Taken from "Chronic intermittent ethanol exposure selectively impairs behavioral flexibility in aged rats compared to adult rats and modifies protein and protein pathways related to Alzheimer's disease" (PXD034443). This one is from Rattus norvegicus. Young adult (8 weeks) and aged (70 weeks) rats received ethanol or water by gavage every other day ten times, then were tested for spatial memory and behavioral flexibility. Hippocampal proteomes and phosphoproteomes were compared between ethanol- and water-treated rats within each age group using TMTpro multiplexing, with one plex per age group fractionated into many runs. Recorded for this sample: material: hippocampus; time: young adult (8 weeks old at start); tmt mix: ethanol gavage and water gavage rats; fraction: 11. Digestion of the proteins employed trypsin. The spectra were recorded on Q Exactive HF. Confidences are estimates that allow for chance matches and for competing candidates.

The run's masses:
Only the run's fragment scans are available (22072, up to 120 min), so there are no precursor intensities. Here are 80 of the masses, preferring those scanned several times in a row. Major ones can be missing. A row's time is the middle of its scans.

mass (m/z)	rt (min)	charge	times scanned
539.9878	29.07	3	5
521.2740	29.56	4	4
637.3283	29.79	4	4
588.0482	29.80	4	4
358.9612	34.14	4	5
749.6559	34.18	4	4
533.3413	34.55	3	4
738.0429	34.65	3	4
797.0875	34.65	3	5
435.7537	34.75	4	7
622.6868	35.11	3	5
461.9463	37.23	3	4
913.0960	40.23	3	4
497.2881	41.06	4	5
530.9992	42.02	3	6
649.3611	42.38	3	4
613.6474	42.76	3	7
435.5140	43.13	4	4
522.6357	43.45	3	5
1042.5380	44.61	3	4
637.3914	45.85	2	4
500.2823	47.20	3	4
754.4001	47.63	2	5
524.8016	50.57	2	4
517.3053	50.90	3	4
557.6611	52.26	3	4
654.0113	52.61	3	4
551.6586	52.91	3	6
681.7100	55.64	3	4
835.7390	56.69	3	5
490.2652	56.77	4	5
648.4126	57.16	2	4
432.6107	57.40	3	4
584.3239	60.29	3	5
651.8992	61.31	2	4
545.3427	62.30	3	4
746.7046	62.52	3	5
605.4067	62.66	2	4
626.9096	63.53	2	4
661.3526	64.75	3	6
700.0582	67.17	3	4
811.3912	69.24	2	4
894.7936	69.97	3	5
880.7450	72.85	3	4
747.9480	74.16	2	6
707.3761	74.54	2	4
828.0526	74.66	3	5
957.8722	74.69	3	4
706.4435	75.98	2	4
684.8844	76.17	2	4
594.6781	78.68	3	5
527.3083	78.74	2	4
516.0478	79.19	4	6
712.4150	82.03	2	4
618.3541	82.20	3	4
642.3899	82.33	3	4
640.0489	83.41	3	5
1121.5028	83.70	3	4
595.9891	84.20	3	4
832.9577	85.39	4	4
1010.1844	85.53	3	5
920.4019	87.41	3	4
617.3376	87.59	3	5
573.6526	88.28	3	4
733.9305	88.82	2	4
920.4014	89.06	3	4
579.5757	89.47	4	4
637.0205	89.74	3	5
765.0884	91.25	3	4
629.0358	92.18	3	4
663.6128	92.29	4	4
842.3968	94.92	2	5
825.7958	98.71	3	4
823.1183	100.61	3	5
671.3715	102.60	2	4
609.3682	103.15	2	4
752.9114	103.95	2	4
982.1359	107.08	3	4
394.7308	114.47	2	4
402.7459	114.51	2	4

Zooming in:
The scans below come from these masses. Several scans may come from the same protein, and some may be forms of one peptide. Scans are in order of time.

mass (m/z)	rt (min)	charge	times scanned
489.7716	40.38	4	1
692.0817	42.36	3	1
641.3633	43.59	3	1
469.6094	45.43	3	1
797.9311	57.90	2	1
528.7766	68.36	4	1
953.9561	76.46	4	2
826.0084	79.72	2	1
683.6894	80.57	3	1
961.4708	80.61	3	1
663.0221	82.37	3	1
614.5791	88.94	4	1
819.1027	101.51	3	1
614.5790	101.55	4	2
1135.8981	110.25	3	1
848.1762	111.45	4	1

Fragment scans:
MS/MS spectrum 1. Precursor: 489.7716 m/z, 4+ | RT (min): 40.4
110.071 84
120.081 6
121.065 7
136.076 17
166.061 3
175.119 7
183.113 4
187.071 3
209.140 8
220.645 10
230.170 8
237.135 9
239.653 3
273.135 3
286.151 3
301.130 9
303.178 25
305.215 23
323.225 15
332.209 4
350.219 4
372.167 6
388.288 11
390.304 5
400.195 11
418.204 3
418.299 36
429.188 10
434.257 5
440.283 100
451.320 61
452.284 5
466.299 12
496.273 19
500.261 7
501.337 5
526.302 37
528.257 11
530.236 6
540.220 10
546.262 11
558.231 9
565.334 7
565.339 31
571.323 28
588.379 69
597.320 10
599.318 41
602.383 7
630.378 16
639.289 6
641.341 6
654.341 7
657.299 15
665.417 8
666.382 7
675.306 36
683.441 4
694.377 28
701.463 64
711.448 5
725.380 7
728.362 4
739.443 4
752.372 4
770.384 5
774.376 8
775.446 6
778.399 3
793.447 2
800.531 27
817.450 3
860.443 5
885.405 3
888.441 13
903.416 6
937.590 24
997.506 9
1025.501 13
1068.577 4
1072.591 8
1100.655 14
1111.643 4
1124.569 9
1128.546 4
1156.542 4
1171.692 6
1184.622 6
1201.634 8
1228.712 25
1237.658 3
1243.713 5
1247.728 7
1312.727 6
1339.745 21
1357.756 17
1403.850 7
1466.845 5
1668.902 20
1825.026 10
First choice: [TMTpro]-MYEGAYHVLHK[TMTpro]
Est. probability: 99%
Protein: Monoglyceride lipase (Mgll, Q8R431)
Peak labels:
110.071: H immonium
136.076: Y immonium
305.215: intact tag
350.219: int. HVL
372.167: int. AYH
400.195: int. YHV
429.188: int. GAYH
451.320: y1
571.323: a2
588.379: y2
599.318: b2
701.463: y3
728.362: b3
800.531: y4
937.590: y5
1100.655: y6
1128.546: a7
1156.542: b7
1171.692: y7
1228.712: y8
1339.745: y9-H2O
1357.756: y9

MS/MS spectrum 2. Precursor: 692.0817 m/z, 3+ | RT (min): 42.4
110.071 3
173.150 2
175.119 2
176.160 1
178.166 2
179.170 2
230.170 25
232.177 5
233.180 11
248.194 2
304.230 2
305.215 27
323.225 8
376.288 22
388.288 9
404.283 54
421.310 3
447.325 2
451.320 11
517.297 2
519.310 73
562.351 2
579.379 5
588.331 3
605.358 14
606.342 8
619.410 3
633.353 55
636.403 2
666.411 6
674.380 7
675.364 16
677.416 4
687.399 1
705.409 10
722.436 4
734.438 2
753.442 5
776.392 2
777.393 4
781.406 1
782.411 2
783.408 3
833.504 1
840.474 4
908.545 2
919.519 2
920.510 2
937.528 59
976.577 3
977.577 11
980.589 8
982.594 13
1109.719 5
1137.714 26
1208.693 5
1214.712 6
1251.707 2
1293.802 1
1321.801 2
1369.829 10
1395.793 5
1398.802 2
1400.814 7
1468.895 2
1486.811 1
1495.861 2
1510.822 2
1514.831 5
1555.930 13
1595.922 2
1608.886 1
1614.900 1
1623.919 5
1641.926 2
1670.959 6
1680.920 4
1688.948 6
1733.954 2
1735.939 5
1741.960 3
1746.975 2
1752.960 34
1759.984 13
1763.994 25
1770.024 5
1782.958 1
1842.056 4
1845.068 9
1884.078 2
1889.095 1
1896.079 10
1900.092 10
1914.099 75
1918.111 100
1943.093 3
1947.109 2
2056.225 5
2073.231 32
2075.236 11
First choice: [TMTpro]-VDSVK[TMTpro]PSSSQK[TMTpro]
Est. probability: 99%
Protein: RB binding protein 6, ubiquitin ligase (Rbbp6, A0ABK0LEQ4)
Peak labels:
305.215: intact tag
376.288: a1
404.283: b1
451.320: y1
519.310: b2
562.351: y2-NH3
579.379: y2
588.331: b3-H2O
606.342: b3
619.410: int. SVK[TMTpro]
666.411: y3
677.416: a4
687.399: b4-H2O
705.409: b4
734.438: int. DSVK[TMTpro]
753.442: y4
840.474: y5
919.519: y6-H2O
937.528: y6
1109.719: a5
1137.714: b5
1293.802: a7
1321.801: b7
1369.829: y7
1468.895: y8
1495.861: b9
1555.930: y9
1595.922: a10
1623.919: b10
1670.959: y10

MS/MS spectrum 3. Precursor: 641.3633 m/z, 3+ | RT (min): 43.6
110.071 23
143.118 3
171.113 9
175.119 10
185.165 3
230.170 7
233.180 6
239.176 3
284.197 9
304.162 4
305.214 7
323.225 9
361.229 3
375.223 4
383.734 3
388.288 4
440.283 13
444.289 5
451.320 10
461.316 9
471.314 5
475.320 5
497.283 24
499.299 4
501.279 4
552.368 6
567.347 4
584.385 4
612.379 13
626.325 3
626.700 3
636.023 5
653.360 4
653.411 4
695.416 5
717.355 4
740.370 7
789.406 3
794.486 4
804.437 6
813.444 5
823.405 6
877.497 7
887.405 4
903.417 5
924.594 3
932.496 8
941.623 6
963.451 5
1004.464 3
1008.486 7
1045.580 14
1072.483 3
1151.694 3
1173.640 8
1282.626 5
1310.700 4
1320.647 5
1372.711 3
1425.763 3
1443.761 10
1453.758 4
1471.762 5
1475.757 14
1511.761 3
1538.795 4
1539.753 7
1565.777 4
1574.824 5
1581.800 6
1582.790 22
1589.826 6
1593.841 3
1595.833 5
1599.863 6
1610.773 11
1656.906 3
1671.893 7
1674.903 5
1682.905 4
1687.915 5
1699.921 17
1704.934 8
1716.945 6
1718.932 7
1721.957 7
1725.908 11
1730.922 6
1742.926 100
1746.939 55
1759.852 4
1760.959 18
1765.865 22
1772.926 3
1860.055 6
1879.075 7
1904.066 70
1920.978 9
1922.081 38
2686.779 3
First choice: [TMTpro]-GLHHQLQSAFPQVR
Est. probability: 85%
Protein: Sorting nexin 29 (Tnfrsf17, D3ZKQ8)
Peak labels:
110.071: H immonium
175.119: y1
305.214: intact tag
375.223: b4²⁺
475.320: b2
499.299: y4
584.385: a3
612.379: b3
804.437: y7
877.497: b5
932.496: y8
1045.580: y9
1173.640: y10
1310.700: y11
1730.922: b13-NH3
1922.081: precursor
Looks chimeric with: [TMTpro]-VDNSSLTGESEPQTR (3+), giving y4 501.279, y6 717.355, y8 903.417, y9 1004.464

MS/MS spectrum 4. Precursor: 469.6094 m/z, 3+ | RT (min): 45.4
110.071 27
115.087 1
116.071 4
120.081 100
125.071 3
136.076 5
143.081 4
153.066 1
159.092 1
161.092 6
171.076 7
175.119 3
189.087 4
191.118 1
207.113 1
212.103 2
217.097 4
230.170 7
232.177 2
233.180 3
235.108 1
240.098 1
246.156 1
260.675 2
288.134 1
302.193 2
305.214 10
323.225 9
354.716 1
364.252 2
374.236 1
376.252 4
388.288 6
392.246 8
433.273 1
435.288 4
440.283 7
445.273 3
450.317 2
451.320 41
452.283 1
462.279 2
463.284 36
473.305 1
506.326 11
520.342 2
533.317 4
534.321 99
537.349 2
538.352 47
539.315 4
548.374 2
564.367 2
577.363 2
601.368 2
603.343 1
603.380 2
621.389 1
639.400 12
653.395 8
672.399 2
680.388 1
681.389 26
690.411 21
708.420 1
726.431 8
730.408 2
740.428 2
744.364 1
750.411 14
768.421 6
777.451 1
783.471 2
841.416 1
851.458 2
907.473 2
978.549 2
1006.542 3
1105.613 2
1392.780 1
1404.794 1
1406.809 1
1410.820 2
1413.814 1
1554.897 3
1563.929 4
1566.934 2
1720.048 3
First choice: [TMTpro]-SAAFSTSK[TMTpro]
Est. probability: 99%
Protein: Synergin gamma (Synrg, Q9JKC9)
Peak labels:
115.087: int. AA-CO
120.081: F immonium
143.081: int. AA
161.092: int. ST-CO
171.076: int. ST-H2O
189.087: int. ST
207.113: int. FS-CO
217.097: int. FS-H2O
235.108: int. FS
260.675: y2-H2O²⁺
305.214: intact tag
354.716: y4-H2O²⁺
364.252: a1
392.246: b1
435.288: a2
445.273: b2-H2O
451.320: y1
463.284: b2
506.326: a3
520.342: y2-H2O
534.321: b3
538.352: y2
621.389: y3-H2O
639.400: y3
653.395: a4
681.389: b4
708.420: y4-H2O
726.431: y4
740.428: a5
750.411: b5-H2O
768.421: b5
851.458: b6-H2O
1406.809: precursor

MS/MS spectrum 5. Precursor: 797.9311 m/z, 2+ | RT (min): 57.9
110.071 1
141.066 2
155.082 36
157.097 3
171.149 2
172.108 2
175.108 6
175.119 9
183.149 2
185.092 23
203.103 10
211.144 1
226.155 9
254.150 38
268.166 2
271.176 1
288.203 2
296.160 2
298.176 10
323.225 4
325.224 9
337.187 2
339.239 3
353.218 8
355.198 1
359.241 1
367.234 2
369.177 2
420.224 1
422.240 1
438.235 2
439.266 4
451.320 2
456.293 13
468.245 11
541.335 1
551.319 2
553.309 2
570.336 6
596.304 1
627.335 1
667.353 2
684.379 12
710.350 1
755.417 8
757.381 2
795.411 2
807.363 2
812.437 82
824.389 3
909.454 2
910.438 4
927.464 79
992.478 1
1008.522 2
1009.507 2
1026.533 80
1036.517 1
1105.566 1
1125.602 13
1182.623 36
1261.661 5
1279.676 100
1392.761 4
First choice: TTLPGVVDGANNPAIR
Est. probability: 99%
Protein: Acid sphingomyelinase-like phosphodiesterase (Smpdl3b, Q4V7D9)
Peak labels:
155.082: int. PG
157.097: int. GV
175.108: a2
175.119: y1
183.149: int. LP-CO
185.092: b2-H2O
203.103: b2
211.144: int. LP
254.150: int. PGV
268.166: int. LPG
271.176: y2-NH3
288.203: y2
298.176: b3-H2O
353.218: int. PGVV
359.241: y3
367.234: int. LPGV
439.266: y4-NH3
456.293: y4
468.245: int. PGVVD
551.319: b6-H2O
553.309: y5-NH3
570.336: y5
667.353: y6-NH3
684.379: y6
755.417: y7
795.411: y8-NH3
812.437: y8
909.454: y9-H2O
910.438: y9-NH3
927.464: y9
1008.522: y10-H2O
1009.507: y10-NH3
1026.533: y10
1125.602: y11
1182.623: y12
1261.661: y13-H2O
1279.676: y13
1392.761: y14

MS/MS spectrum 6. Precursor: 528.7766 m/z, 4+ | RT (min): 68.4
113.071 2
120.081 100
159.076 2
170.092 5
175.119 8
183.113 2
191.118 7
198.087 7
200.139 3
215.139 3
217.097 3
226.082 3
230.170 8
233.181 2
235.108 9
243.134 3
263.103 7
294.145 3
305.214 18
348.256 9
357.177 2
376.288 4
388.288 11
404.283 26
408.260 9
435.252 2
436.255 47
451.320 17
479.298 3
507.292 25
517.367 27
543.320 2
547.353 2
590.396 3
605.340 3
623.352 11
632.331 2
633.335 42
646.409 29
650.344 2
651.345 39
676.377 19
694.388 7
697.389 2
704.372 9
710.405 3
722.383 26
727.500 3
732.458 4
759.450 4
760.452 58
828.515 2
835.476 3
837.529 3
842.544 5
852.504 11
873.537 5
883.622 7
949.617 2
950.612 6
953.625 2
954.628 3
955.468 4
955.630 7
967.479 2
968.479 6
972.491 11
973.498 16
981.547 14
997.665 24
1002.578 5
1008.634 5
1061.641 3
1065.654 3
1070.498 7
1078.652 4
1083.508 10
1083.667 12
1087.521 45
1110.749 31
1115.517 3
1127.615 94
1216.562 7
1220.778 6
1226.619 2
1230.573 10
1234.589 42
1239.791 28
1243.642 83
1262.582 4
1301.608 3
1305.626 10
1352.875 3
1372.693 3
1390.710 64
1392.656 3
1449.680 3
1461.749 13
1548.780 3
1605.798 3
First choice: [TMTpro]-MAGSAFDFENMK[TMTpro]R
Est. probability: 99%
Protein: Rab GDP dissociation inhibitor alpha (Gdi1, P50398)
Peak labels:
120.081: F immonium
175.119: y1
305.214: intact tag
408.260: a1
436.255: b1
479.298: a2
507.292: b2
590.396: y2-NH3
623.352: a4
633.335: b4-H2O
651.345: b4
694.388: a5
704.372: b5-H2O
722.383: b5
835.476: y4-NH3
852.504: y4
981.547: y5
1226.619: y7-NH3
1243.642: y7
1372.693: y8-H2O
1390.710: y8
1461.749: y9
1548.780: y10
1605.798: y11
Looks chimeric with: [TMTpro]-VLENIELNK[TMTpro]K[TMTpro] (4+), giving y1 451.320, b2 517.367, b3 646.409, b4 760.452, b5 873.537, y2 883.622, y3 997.665, b6 1002.578, y4 1110.749, y5 1239.791, y6 1352.875

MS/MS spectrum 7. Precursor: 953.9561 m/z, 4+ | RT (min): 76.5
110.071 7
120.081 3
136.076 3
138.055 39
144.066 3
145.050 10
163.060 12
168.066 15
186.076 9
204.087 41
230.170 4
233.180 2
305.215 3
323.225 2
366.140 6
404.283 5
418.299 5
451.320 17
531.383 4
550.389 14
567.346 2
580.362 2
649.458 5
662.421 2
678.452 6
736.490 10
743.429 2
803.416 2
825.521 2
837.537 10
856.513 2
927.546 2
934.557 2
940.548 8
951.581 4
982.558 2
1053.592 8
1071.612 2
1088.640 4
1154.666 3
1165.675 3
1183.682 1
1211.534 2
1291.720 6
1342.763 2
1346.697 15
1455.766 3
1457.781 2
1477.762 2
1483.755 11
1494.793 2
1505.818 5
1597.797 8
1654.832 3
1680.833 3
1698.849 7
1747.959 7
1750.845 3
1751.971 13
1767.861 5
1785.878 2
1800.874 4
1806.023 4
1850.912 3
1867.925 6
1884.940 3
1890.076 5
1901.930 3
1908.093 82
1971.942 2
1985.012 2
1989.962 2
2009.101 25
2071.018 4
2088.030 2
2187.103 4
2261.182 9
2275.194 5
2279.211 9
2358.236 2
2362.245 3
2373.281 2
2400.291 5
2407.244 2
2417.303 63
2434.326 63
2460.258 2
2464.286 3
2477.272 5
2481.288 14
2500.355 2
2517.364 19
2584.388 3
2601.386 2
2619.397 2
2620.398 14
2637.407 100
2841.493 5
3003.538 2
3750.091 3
First choice: [TMTpro]-LLFFDNYEHN[Glycan:HexNAc2Hex6]TSVVK[TMTpro]
Est. probability: 90%
Protein: Sodium channel regulatory subunit beta-1 (Scn1b, Q00954)
Peak labels:
110.071: H immonium
120.081: F immonium
136.076: Y immonium
138.055: oxonium HexNAc fragment
144.066: oxonium HexNAc fragment
168.066: oxonium HexNAc-2H2O
186.076: oxonium HexNAc-H2O
204.087: oxonium HexNAc
305.215: intact tag
366.140: oxonium HexHexNAc
418.299: b1
451.320: y1
531.383: b2
550.389: y2
649.458: y3
678.452: b3
736.490: y4
825.521: b4
837.537: y5
934.557: y6-NH3
940.548: b5
951.581: y6
1071.612: y7-NH3
1088.640: y7
1346.697: b8
1455.766: a9
1477.762: y10-NH3
1483.755: b9
1494.793: y10
1597.797: b10
1680.833: b11-H2O
1698.849: b11
1767.861: b12-H2O
1785.878: b12
1867.925: b13-NH3
1884.940: b13
2434.326: Y0
2637.407: Y1

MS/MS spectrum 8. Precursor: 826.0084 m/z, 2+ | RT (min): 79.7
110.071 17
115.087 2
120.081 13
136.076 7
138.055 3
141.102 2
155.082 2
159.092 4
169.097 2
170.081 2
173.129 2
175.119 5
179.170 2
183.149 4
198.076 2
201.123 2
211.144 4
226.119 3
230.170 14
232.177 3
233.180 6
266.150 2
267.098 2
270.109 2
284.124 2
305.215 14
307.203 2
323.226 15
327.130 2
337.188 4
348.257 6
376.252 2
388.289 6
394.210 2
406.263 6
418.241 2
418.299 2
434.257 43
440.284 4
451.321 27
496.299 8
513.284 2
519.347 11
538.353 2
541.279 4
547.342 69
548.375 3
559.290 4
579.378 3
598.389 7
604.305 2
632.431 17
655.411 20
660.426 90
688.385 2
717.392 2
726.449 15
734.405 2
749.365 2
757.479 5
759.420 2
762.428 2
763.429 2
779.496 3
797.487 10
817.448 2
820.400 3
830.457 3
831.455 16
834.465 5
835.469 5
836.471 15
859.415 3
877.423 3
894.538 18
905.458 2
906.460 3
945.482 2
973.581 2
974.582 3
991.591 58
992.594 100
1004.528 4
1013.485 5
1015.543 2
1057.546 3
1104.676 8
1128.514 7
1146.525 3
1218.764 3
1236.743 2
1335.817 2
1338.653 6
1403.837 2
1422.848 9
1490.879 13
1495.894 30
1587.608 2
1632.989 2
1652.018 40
First choice: [TMTpro]-ELLPPAAGFK[TMTpro]
Est. probability: 99%
Protein: Xyloside xylosyltransferase 1 (Xxylt1, D4ADL7)
Peak labels:
120.081: F immonium
141.102: int. PA-CO
169.097: int. PA
183.149: int. LP-CO
211.144: int. LP
266.150: int. PPA
305.215: intact tag
337.188: int. PPAA
394.210: int. PPAAG
406.263: a1
434.257: b1
451.321: y1
496.299: y7²⁺
519.347: a2
541.279: int. PPAAGF
547.342: b2
598.389: y2
632.431: a3
655.411: y3
660.426: b3
726.449: y4
757.479: b4
797.487: y5
894.538: y6
991.591: y7
1104.676: y8

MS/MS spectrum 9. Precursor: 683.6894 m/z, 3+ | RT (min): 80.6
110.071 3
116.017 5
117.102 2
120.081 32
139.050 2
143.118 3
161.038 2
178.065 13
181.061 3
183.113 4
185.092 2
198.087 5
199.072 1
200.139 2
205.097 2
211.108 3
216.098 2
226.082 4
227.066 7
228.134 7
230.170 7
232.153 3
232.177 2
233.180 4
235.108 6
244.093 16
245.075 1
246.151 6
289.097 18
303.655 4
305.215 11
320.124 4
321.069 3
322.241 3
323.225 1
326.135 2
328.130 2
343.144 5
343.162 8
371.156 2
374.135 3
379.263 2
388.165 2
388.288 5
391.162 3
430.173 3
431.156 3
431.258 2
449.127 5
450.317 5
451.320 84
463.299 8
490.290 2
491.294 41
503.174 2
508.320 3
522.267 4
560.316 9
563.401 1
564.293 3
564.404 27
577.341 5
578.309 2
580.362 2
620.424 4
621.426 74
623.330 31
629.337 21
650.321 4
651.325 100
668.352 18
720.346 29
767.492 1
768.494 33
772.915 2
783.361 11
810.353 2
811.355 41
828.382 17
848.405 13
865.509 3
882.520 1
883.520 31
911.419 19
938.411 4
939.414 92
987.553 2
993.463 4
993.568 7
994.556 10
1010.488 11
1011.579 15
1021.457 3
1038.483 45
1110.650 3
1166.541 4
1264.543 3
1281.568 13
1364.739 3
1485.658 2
First choice: [TMTpro]-WC[Carbamidomethyl]C[Carbamidomethyl]QVQDFGLK[TMTpro]
Est. probability: 99%
Protein: F-box/LRR-repeat protein 16 (Fbxl16, Q5MJ12)
Peak labels:
120.081: F immonium
200.139: int. QV-CO
205.097: int. FG
216.098: int. QD-CO
228.134: int. QV
244.093: int. QD
289.097: int. C[Carbamidomethyl]Q
305.215: intact tag
320.124: int. DFG
321.069: int. C[Carbamidomethyl]C[Carbamidomethyl]
343.162: int. VQD
388.165: int. C[Carbamidomethyl]QV
391.162: int. QDF
449.127: int. C[Carbamidomethyl]C[Carbamidomethyl]Q
451.320: y1
463.299: a1
491.294: b1
564.404: y2
621.426: y3
623.330: a2
651.325: b2
768.494: y4
783.361: a3
811.355: b3
865.509: y5-H2O
883.520: y5
911.419: a4
939.414: b4
993.568: y6-H2O
994.556: y6-NH3
1010.488: a5
1011.579: y6
1021.457: b5-NH3
1038.483: b5
1110.650: y7
1166.541: b6
1264.543: b7-NH3
1281.568: b7
1485.658: b9

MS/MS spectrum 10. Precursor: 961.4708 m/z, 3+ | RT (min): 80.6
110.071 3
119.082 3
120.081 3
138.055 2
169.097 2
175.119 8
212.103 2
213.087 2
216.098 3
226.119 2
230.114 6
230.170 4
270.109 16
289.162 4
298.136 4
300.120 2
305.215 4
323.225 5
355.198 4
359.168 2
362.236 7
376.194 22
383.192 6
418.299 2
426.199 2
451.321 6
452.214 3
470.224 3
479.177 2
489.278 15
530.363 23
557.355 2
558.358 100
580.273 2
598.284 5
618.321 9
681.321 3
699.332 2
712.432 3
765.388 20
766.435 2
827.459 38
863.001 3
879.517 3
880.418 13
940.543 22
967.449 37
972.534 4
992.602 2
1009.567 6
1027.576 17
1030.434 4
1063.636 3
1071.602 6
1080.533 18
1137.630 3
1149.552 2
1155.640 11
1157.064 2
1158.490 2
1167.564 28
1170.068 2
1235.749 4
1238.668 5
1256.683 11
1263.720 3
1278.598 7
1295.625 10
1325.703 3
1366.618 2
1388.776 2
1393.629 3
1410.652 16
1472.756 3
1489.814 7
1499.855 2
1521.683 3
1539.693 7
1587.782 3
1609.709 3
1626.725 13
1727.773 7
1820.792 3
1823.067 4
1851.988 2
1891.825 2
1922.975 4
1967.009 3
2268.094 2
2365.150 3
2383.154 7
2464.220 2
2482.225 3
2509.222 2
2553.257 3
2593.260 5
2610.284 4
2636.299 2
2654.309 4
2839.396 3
First choice: [TMTpro]-GPVPGDLSQTSEDQSLSDFEISNR
Est. probability: 99%
Protein: Sorting nexin 29 (Tnfrsf17, D3ZKQ8)
Peak labels:
120.081: F immonium
175.119: y1
212.103: int. QT-H2O
216.098: int. SQ
230.114: int. QT
270.109: int. PGD
289.162: y2
305.215: intact tag
359.168: y3-NH3
362.236: b1
376.194: y3
383.192: int. PGDL
470.224: int. PGDLS
479.177: int. SDFE
489.278: y4
530.363: a3
558.358: b3
598.284: int. PGDLSQ
618.321: y5
712.432: b5
765.388: y6
827.459: b6
880.418: y7
940.543: b7
967.449: y8
1009.567: b8-H2O
1027.576: b8
1080.533: y9
1137.630: b9-H2O
1149.552: y10-H2O
1155.640: b9
1167.564: y10
1238.668: b10-H2O
1256.683: b10
1278.598: y11-NH3
1295.625: y11
1325.703: b11-H2O
1393.629: y12-NH3
1410.652: y12
1472.756: b12
1521.683: y13-H2O
1539.693: y13
1587.782: b13
1609.709: y14-NH3
1626.725: y14
1727.773: y15

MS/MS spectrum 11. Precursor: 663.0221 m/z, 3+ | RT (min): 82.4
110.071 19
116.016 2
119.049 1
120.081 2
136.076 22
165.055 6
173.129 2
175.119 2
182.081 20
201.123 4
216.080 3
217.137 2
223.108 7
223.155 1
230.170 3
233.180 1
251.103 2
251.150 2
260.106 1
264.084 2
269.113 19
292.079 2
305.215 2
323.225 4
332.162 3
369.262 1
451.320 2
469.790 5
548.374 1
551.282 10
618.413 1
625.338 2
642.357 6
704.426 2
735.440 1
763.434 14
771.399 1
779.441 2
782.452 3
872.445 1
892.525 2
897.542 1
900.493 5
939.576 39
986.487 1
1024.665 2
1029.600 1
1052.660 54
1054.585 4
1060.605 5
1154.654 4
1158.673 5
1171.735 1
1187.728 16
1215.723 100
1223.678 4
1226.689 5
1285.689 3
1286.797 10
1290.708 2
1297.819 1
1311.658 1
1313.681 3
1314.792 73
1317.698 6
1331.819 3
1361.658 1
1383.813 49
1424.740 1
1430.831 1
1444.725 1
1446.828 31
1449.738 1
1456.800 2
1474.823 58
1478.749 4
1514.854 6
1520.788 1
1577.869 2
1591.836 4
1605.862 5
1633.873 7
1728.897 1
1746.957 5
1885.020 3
First choice: [TMTpro]-K[TMTpro]SDIYVC[Carbamidomethyl]MISY
Est. probability: 99%
Protein: Rab GDP dissociation inhibitor alpha (Gdi1, P50398)
Peak labels:
136.076: Y immonium
173.129: int. IS-CO
182.081: y1
201.123: int. IS
251.103: y2-H2O
260.106: int. VC[Carbamidomethyl]
264.084: int. C[Carbamidomethyl]M-CO
269.113: y2
292.079: int. C[Carbamidomethyl]M
305.215: intact tag
332.162: int. MIS
369.262: b1²⁺
939.576: b3
1024.665: a4
1052.660: b4
1187.728: a5
1215.723: b5
1286.797: a6
1314.792: b6
1446.828: a7
1456.800: b7-H2O
1474.823: b7
1577.869: a8
1605.862: b8

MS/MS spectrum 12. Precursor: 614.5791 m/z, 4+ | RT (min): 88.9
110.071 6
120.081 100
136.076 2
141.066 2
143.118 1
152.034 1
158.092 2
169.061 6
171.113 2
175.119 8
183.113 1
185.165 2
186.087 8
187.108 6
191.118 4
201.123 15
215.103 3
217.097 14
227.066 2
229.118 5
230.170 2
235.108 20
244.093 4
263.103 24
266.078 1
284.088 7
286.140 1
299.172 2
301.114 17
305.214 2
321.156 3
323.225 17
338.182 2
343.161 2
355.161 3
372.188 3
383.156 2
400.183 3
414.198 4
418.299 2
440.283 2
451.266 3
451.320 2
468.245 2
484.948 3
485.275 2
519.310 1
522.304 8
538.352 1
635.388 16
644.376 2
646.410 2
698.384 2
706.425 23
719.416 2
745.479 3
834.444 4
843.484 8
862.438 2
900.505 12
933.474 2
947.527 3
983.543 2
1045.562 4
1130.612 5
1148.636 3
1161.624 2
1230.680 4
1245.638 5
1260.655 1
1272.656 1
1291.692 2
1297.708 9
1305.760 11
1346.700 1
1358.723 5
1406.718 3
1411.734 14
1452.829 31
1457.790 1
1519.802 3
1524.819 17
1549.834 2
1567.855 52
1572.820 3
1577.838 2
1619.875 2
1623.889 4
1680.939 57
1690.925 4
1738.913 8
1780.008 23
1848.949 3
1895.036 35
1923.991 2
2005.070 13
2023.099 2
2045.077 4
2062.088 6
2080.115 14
First choice: [TMTpro]-FDLGQDVIDFTGHALALYR
Est. probability: 99%
Protein: Rab GDP dissociation inhibitor alpha (Gdi1, P50398)
Peak labels:
110.071: H immonium
120.081: F immonium
136.076: Y immonium
158.092: y1-NH3
175.119: y1
286.140: int. DLG
299.172: int. LGQ
301.114: int. GQD
305.214: intact tag
321.156: y2-NH3
338.182: y2
343.161: int. QDV
400.183: int. GQDV
414.198: int. DLGQ
451.266: y3
522.304: y4
635.388: y5
706.425: y6
843.484: y7
900.505: y8
983.543: y9-H2O
1130.612: y10-H2O
1245.638: y11-H2O
1358.723: y12-H2O
1457.790: y13-H2O
1572.820: y14-H2O

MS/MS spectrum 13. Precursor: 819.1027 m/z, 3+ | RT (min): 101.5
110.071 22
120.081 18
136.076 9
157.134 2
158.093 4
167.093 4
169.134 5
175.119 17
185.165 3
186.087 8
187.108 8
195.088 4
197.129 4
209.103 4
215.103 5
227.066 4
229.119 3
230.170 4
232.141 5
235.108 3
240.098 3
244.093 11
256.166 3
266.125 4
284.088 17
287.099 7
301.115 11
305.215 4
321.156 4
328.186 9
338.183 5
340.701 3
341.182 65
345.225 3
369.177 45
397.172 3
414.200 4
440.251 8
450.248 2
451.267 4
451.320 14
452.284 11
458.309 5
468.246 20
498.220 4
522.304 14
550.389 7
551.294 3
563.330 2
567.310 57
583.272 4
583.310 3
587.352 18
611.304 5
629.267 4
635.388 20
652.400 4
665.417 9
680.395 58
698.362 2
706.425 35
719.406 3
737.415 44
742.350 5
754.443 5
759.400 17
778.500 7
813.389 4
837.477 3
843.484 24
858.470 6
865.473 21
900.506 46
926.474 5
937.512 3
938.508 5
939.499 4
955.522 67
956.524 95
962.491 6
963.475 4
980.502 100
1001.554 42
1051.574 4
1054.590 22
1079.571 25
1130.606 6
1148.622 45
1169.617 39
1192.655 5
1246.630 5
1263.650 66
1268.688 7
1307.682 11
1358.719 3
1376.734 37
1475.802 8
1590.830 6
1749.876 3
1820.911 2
Same neutral mass as scan 12, in a different charge state, but 13 min later. Shared peaks include scan 12's y1, y2, y3, y4, y5, y6, y7 and y8.
First choice: [TMTpro]-FDLGQDVIDFTGHALALYR
Est. probability: 99%
Protein: Rab GDP dissociation inhibitor alpha (Gdi1, P50398)
Peak labels:
110.071: H immonium
120.081: F immonium
136.076: Y immonium
158.093: y1-NH3
167.093: int. GH-CO
175.119: y1
186.087: int. GQ
187.108: int. DV-CO
195.088: int. GH
209.103: int. HA
215.103: int. DV
229.119: int. DL
244.093: int. QD
256.166: int. ALA
266.125: int. GHA
301.115: int. GQD
305.215: intact tag
321.156: y2-NH3
328.186: int. DVI
338.183: y2
414.200: int. DLGQ
451.267: y3
452.284: b1
522.304: y4
567.310: b2
635.388: y5
652.400: a3
680.395: b3
706.425: y6
719.406: b4-H2O
737.415: b4
837.477: a5
843.484: y7
865.473: b5
900.506: y8
962.491: b6-H2O
963.475: b6-NH3
980.502: b6
1001.554: y9
1051.574: a7
1079.571: b7
1130.606: y10-H2O
1148.622: y10
1192.655: b8
1246.630: y11-NH3
1263.650: y11
1307.682: b9
1358.719: y12-H2O
1376.734: y12
1475.802: y13
1590.830: y14
1749.876: b13
1820.911: b14

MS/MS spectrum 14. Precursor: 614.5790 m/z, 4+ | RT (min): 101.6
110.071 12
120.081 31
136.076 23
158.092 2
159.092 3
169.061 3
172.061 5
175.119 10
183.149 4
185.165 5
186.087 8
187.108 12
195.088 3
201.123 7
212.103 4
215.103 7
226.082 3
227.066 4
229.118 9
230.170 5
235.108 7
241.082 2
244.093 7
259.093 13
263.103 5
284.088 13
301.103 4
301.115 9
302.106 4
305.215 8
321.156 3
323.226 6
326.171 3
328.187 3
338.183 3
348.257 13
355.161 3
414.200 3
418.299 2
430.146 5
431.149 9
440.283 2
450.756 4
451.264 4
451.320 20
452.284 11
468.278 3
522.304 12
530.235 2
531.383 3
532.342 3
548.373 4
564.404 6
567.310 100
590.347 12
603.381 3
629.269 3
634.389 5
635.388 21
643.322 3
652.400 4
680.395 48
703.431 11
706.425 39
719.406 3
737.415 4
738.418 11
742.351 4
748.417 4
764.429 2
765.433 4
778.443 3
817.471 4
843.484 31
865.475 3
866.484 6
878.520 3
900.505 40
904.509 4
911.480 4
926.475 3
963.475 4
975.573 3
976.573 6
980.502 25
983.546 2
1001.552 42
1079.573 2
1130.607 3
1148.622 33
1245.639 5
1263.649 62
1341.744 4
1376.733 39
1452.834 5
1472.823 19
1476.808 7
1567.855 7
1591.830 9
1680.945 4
Same precursor as scan 12, but 13 min later. Recurring here: scan 12's y1, y2, y3, y4, y5, y6, y7 and y8.
First choice: [TMTpro]-FDLGQDVIDFTGHALALYR
Est. probability: 99%
Protein: Rab GDP dissociation inhibitor alpha (Gdi1, P50398)
Peak labels:
110.071: H immonium
120.081: F immonium
136.076: Y immonium
158.092: y1-NH3
175.119: y1
186.087: int. GQ
187.108: int. DV-CO
195.088: int. GH
201.123: int. DL-CO
215.103: int. DV
229.118: int. DL
235.108: int. DF-CO
244.093: int. QD
263.103: int. DF
301.115: int. GQD
305.215: intact tag
321.156: y2-NH3
328.187: int. DVI
338.183: y2
414.200: int. DLGQ
450.756: y8²⁺
451.264: y3
452.284: b1
522.304: y4
567.310: b2
635.388: y5
652.400: a3
680.395: b3
706.425: y6
719.406: b4-H2O
737.415: b4
843.484: y7
865.475: b5
900.505: y8
963.475: b6-NH3
980.502: b6
983.546: y9-H2O
1001.552: y9
1079.573: b7
1130.607: y10-H2O
1148.622: y10
1245.639: y11-H2O
1263.649: y11
1376.733: y12

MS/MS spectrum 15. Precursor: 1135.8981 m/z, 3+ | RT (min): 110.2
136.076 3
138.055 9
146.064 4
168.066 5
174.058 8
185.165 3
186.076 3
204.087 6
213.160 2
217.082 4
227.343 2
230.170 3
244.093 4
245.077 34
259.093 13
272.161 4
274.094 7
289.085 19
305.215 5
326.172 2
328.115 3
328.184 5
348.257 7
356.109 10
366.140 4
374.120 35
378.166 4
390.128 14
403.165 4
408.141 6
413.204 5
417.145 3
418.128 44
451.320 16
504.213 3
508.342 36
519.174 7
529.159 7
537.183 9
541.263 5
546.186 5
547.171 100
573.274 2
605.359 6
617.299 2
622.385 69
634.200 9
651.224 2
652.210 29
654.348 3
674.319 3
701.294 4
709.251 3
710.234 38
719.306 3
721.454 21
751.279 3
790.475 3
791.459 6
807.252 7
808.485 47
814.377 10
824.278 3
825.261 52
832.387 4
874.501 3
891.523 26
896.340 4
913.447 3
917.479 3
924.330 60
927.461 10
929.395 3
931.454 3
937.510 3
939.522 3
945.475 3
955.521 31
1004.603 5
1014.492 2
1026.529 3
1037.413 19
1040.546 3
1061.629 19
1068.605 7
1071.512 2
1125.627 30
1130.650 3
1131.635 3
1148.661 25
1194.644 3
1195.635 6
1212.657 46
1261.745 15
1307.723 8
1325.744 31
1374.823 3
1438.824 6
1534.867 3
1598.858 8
First choice: [Acetyl]-MDEEYDVIVLGTGLTEC[Carbamidomethyl]ILSGIM[Oxidation]SVNGK[TMTpro]
Est. probability: 99%
Protein: Rab GDP dissociation inhibitor alpha (Gdi1, P50398)
Peak labels:
136.076: Y immonium
146.064: a1
174.058: b1
185.165: int. VI-CO
213.160: int. VI
217.082: int. DE-CO
245.077: int. DE
259.093: int. EE
272.161: int. LGT
289.085: b2
305.215: intact tag
356.109: int. DEE-H2O
374.120: int. DEE
378.166: int. YDV
390.128: int. EYD-H2O
403.165: int. EC[Carbamidomethyl]I
408.141: int. EYD
418.128: b3
451.320: y1
504.213: int. LTEC[Carbamidomethyl]
508.342: y2
519.174: a4
529.159: b4-H2O
537.183: int. DEEY
547.171: b4
605.359: y3-NH3
622.385: y3
710.234: b5
721.454: y4
790.475: y5-H2O
791.459: y5-NH3
807.252: b6-H2O
808.485: y5
825.261: b6
891.523: y6-CH4SO
896.340: a7
924.330: b7
937.510: y6-H2O
955.521: y6
1004.603: y7-CH4SO
1037.413: b8
1061.629: y8-CH4SO
1068.605: y7
1125.627: y8
1148.661: y9-CH4SO
1194.644: y9-H2O
1195.635: y9-NH3
1212.657: y9
1261.745: y10-CH4SO
1307.723: y10-H2O
1325.744: y10
1374.823: y11-CH4SO
1438.824: y11
1534.867: y12-CH4SO
1598.858: y12

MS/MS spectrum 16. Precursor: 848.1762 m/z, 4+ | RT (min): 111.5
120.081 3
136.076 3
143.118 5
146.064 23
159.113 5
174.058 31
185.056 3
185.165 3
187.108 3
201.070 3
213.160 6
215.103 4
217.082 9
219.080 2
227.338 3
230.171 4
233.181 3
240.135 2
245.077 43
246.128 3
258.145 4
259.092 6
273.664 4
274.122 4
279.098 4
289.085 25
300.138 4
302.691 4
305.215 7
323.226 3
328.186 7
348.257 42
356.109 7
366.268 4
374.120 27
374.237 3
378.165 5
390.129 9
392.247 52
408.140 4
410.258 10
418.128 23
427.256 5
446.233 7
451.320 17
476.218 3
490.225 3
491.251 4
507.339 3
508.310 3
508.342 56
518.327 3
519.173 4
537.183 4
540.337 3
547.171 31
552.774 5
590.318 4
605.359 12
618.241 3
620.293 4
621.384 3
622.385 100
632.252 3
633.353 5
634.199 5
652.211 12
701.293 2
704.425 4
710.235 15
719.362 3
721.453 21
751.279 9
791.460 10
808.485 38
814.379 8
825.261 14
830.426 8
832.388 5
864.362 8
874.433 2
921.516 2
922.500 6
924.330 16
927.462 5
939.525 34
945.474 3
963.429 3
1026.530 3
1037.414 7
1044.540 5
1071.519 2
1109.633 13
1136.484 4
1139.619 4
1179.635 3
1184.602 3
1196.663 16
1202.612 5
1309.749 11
Relative to scan 15, the neutral mass is about 16.00 Da lighter. Recurring here: that scan's b6, b7, b8, y1, y2, y3, y4 and y5. Moved by the same mass: that scan's y6 to 939.525, y8 to 1109.633, y9 to 1196.663, y10 to 1309.749.
First choice: [Acetyl]-MDEEYDVIVLGTGLTEC[Carbamidomethyl]ILSGIMSVNGK[TMTpro]
Est. probability: 99%
Protein: Rab GDP dissociation inhibitor alpha (Gdi1, P50398)
Peak labels:
136.076: Y immonium
146.064: a1
159.113: int. SV-CO
174.058: b1
185.165: int. VI-CO
187.108: int. SV
201.070: int. MS-H2O
213.160: int. VI
215.103: int. DV
217.082: int. DE-CO
219.080: int. MS
240.135: int. LSG-H2O
245.077: int. DE
246.128: int. C[Carbamidomethyl]I-CO
258.145: int. LSG
259.092: int. EE
274.122: int. C[Carbamidomethyl]I
279.098: int. YD
289.085: b2
305.215: intact tag
328.186: int. DVI
356.109: int. DEE-H2O
374.120: int. DEE
378.165: int. YDV
390.129: a3
408.140: int. EYD
418.128: b3
427.256: int. DVIV
451.320: y1
491.251: int. YDVI
508.342: y2
519.173: a4
537.183: int. DEEY
547.171: b4
590.318: y9-NH3²⁺
605.359: y3-NH3
622.385: y3
704.425: y4-NH3
710.235: b5
721.453: y4
791.460: y5-NH3
808.485: y5
825.261: b6
921.516: y6-H2O
922.500: y6-NH3
924.330: b7
939.525: y6
1037.414: b8
1109.633: y8
1136.484: b9
1179.635: y9-NH3
1196.663: y9
1309.749: y10

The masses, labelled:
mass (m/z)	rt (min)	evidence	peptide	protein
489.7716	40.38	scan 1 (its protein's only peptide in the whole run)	[TMTpro]-MYEGAYHVLHK[TMTpro]	Mgll (rests on one peptide)
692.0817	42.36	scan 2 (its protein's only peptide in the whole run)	[TMTpro]-VDSVK[TMTpro]PSSSQK[TMTpro]	Rbbp6 (rests on one peptide)
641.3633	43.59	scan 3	[TMTpro]-GLHHQLQSAFPQVR	Tnfrsf17
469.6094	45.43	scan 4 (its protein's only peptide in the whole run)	[TMTpro]-SAAFSTSK[TMTpro]	Synrg (rests on one peptide)
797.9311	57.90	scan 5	TTLPGVVDGANNPAIR	Smpdl3b
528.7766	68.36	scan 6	[TMTpro]-MAGSAFDFENMK[TMTpro]R	Gdi1
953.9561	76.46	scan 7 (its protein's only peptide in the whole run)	[TMTpro]-LLFFDNYEHN[Glycan:HexNAc2Hex6]TSVVK[TMTpro]	Scn1b (rests on one peptide)
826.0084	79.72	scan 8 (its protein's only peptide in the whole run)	[TMTpro]-ELLPPAAGFK[TMTpro]	Xxylt1 (rests on one peptide)
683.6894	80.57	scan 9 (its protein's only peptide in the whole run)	[TMTpro]-WC[Carbamidomethyl]C[Carbamidomethyl]QVQDFGLK[TMTpro]	Fbxl16 (rests on one peptide)
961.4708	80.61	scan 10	[TMTpro]-GPVPGDLSQTSEDQSLSDFEISNR	Tnfrsf17
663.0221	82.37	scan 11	[TMTpro]-K[TMTpro]SDIYVC[Carbamidomethyl]MISY	Gdi1
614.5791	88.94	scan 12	[TMTpro]-FDLGQDVIDFTGHALALYR	Gdi1
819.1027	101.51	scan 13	[TMTpro]-FDLGQDVIDFTGHALALYR	Gdi1
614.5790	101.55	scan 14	[TMTpro]-FDLGQDVIDFTGHALALYR	Gdi1
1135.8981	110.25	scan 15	[Acetyl]-MDEEYDVIVLGTGLTEC[Carbamidomethyl]ILSGIM[Oxidation]SVNGK[TMTpro]	Gdi1
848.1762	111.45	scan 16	[Acetyl]-MDEEYDVIVLGTGLTEC[Carbamidomethyl]ILSGIMSVNGK[TMTpro]	Gdi1

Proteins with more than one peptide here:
- Scans 3 and 10: 2 peptides of Sorting nexin 29 (Tnfrsf17, D3ZKQ8). These scans cover residues 798-821 and 866-879 of its 981 residues.
- Scans 6, 11, 12, 13, 14, 15 and 16: 4 peptides of Rab GDP dissociation inhibitor alpha (Gdi1, P50398). These scans cover residues 1-28, 175-193, 329-339 and 424-436 of its 447 residues.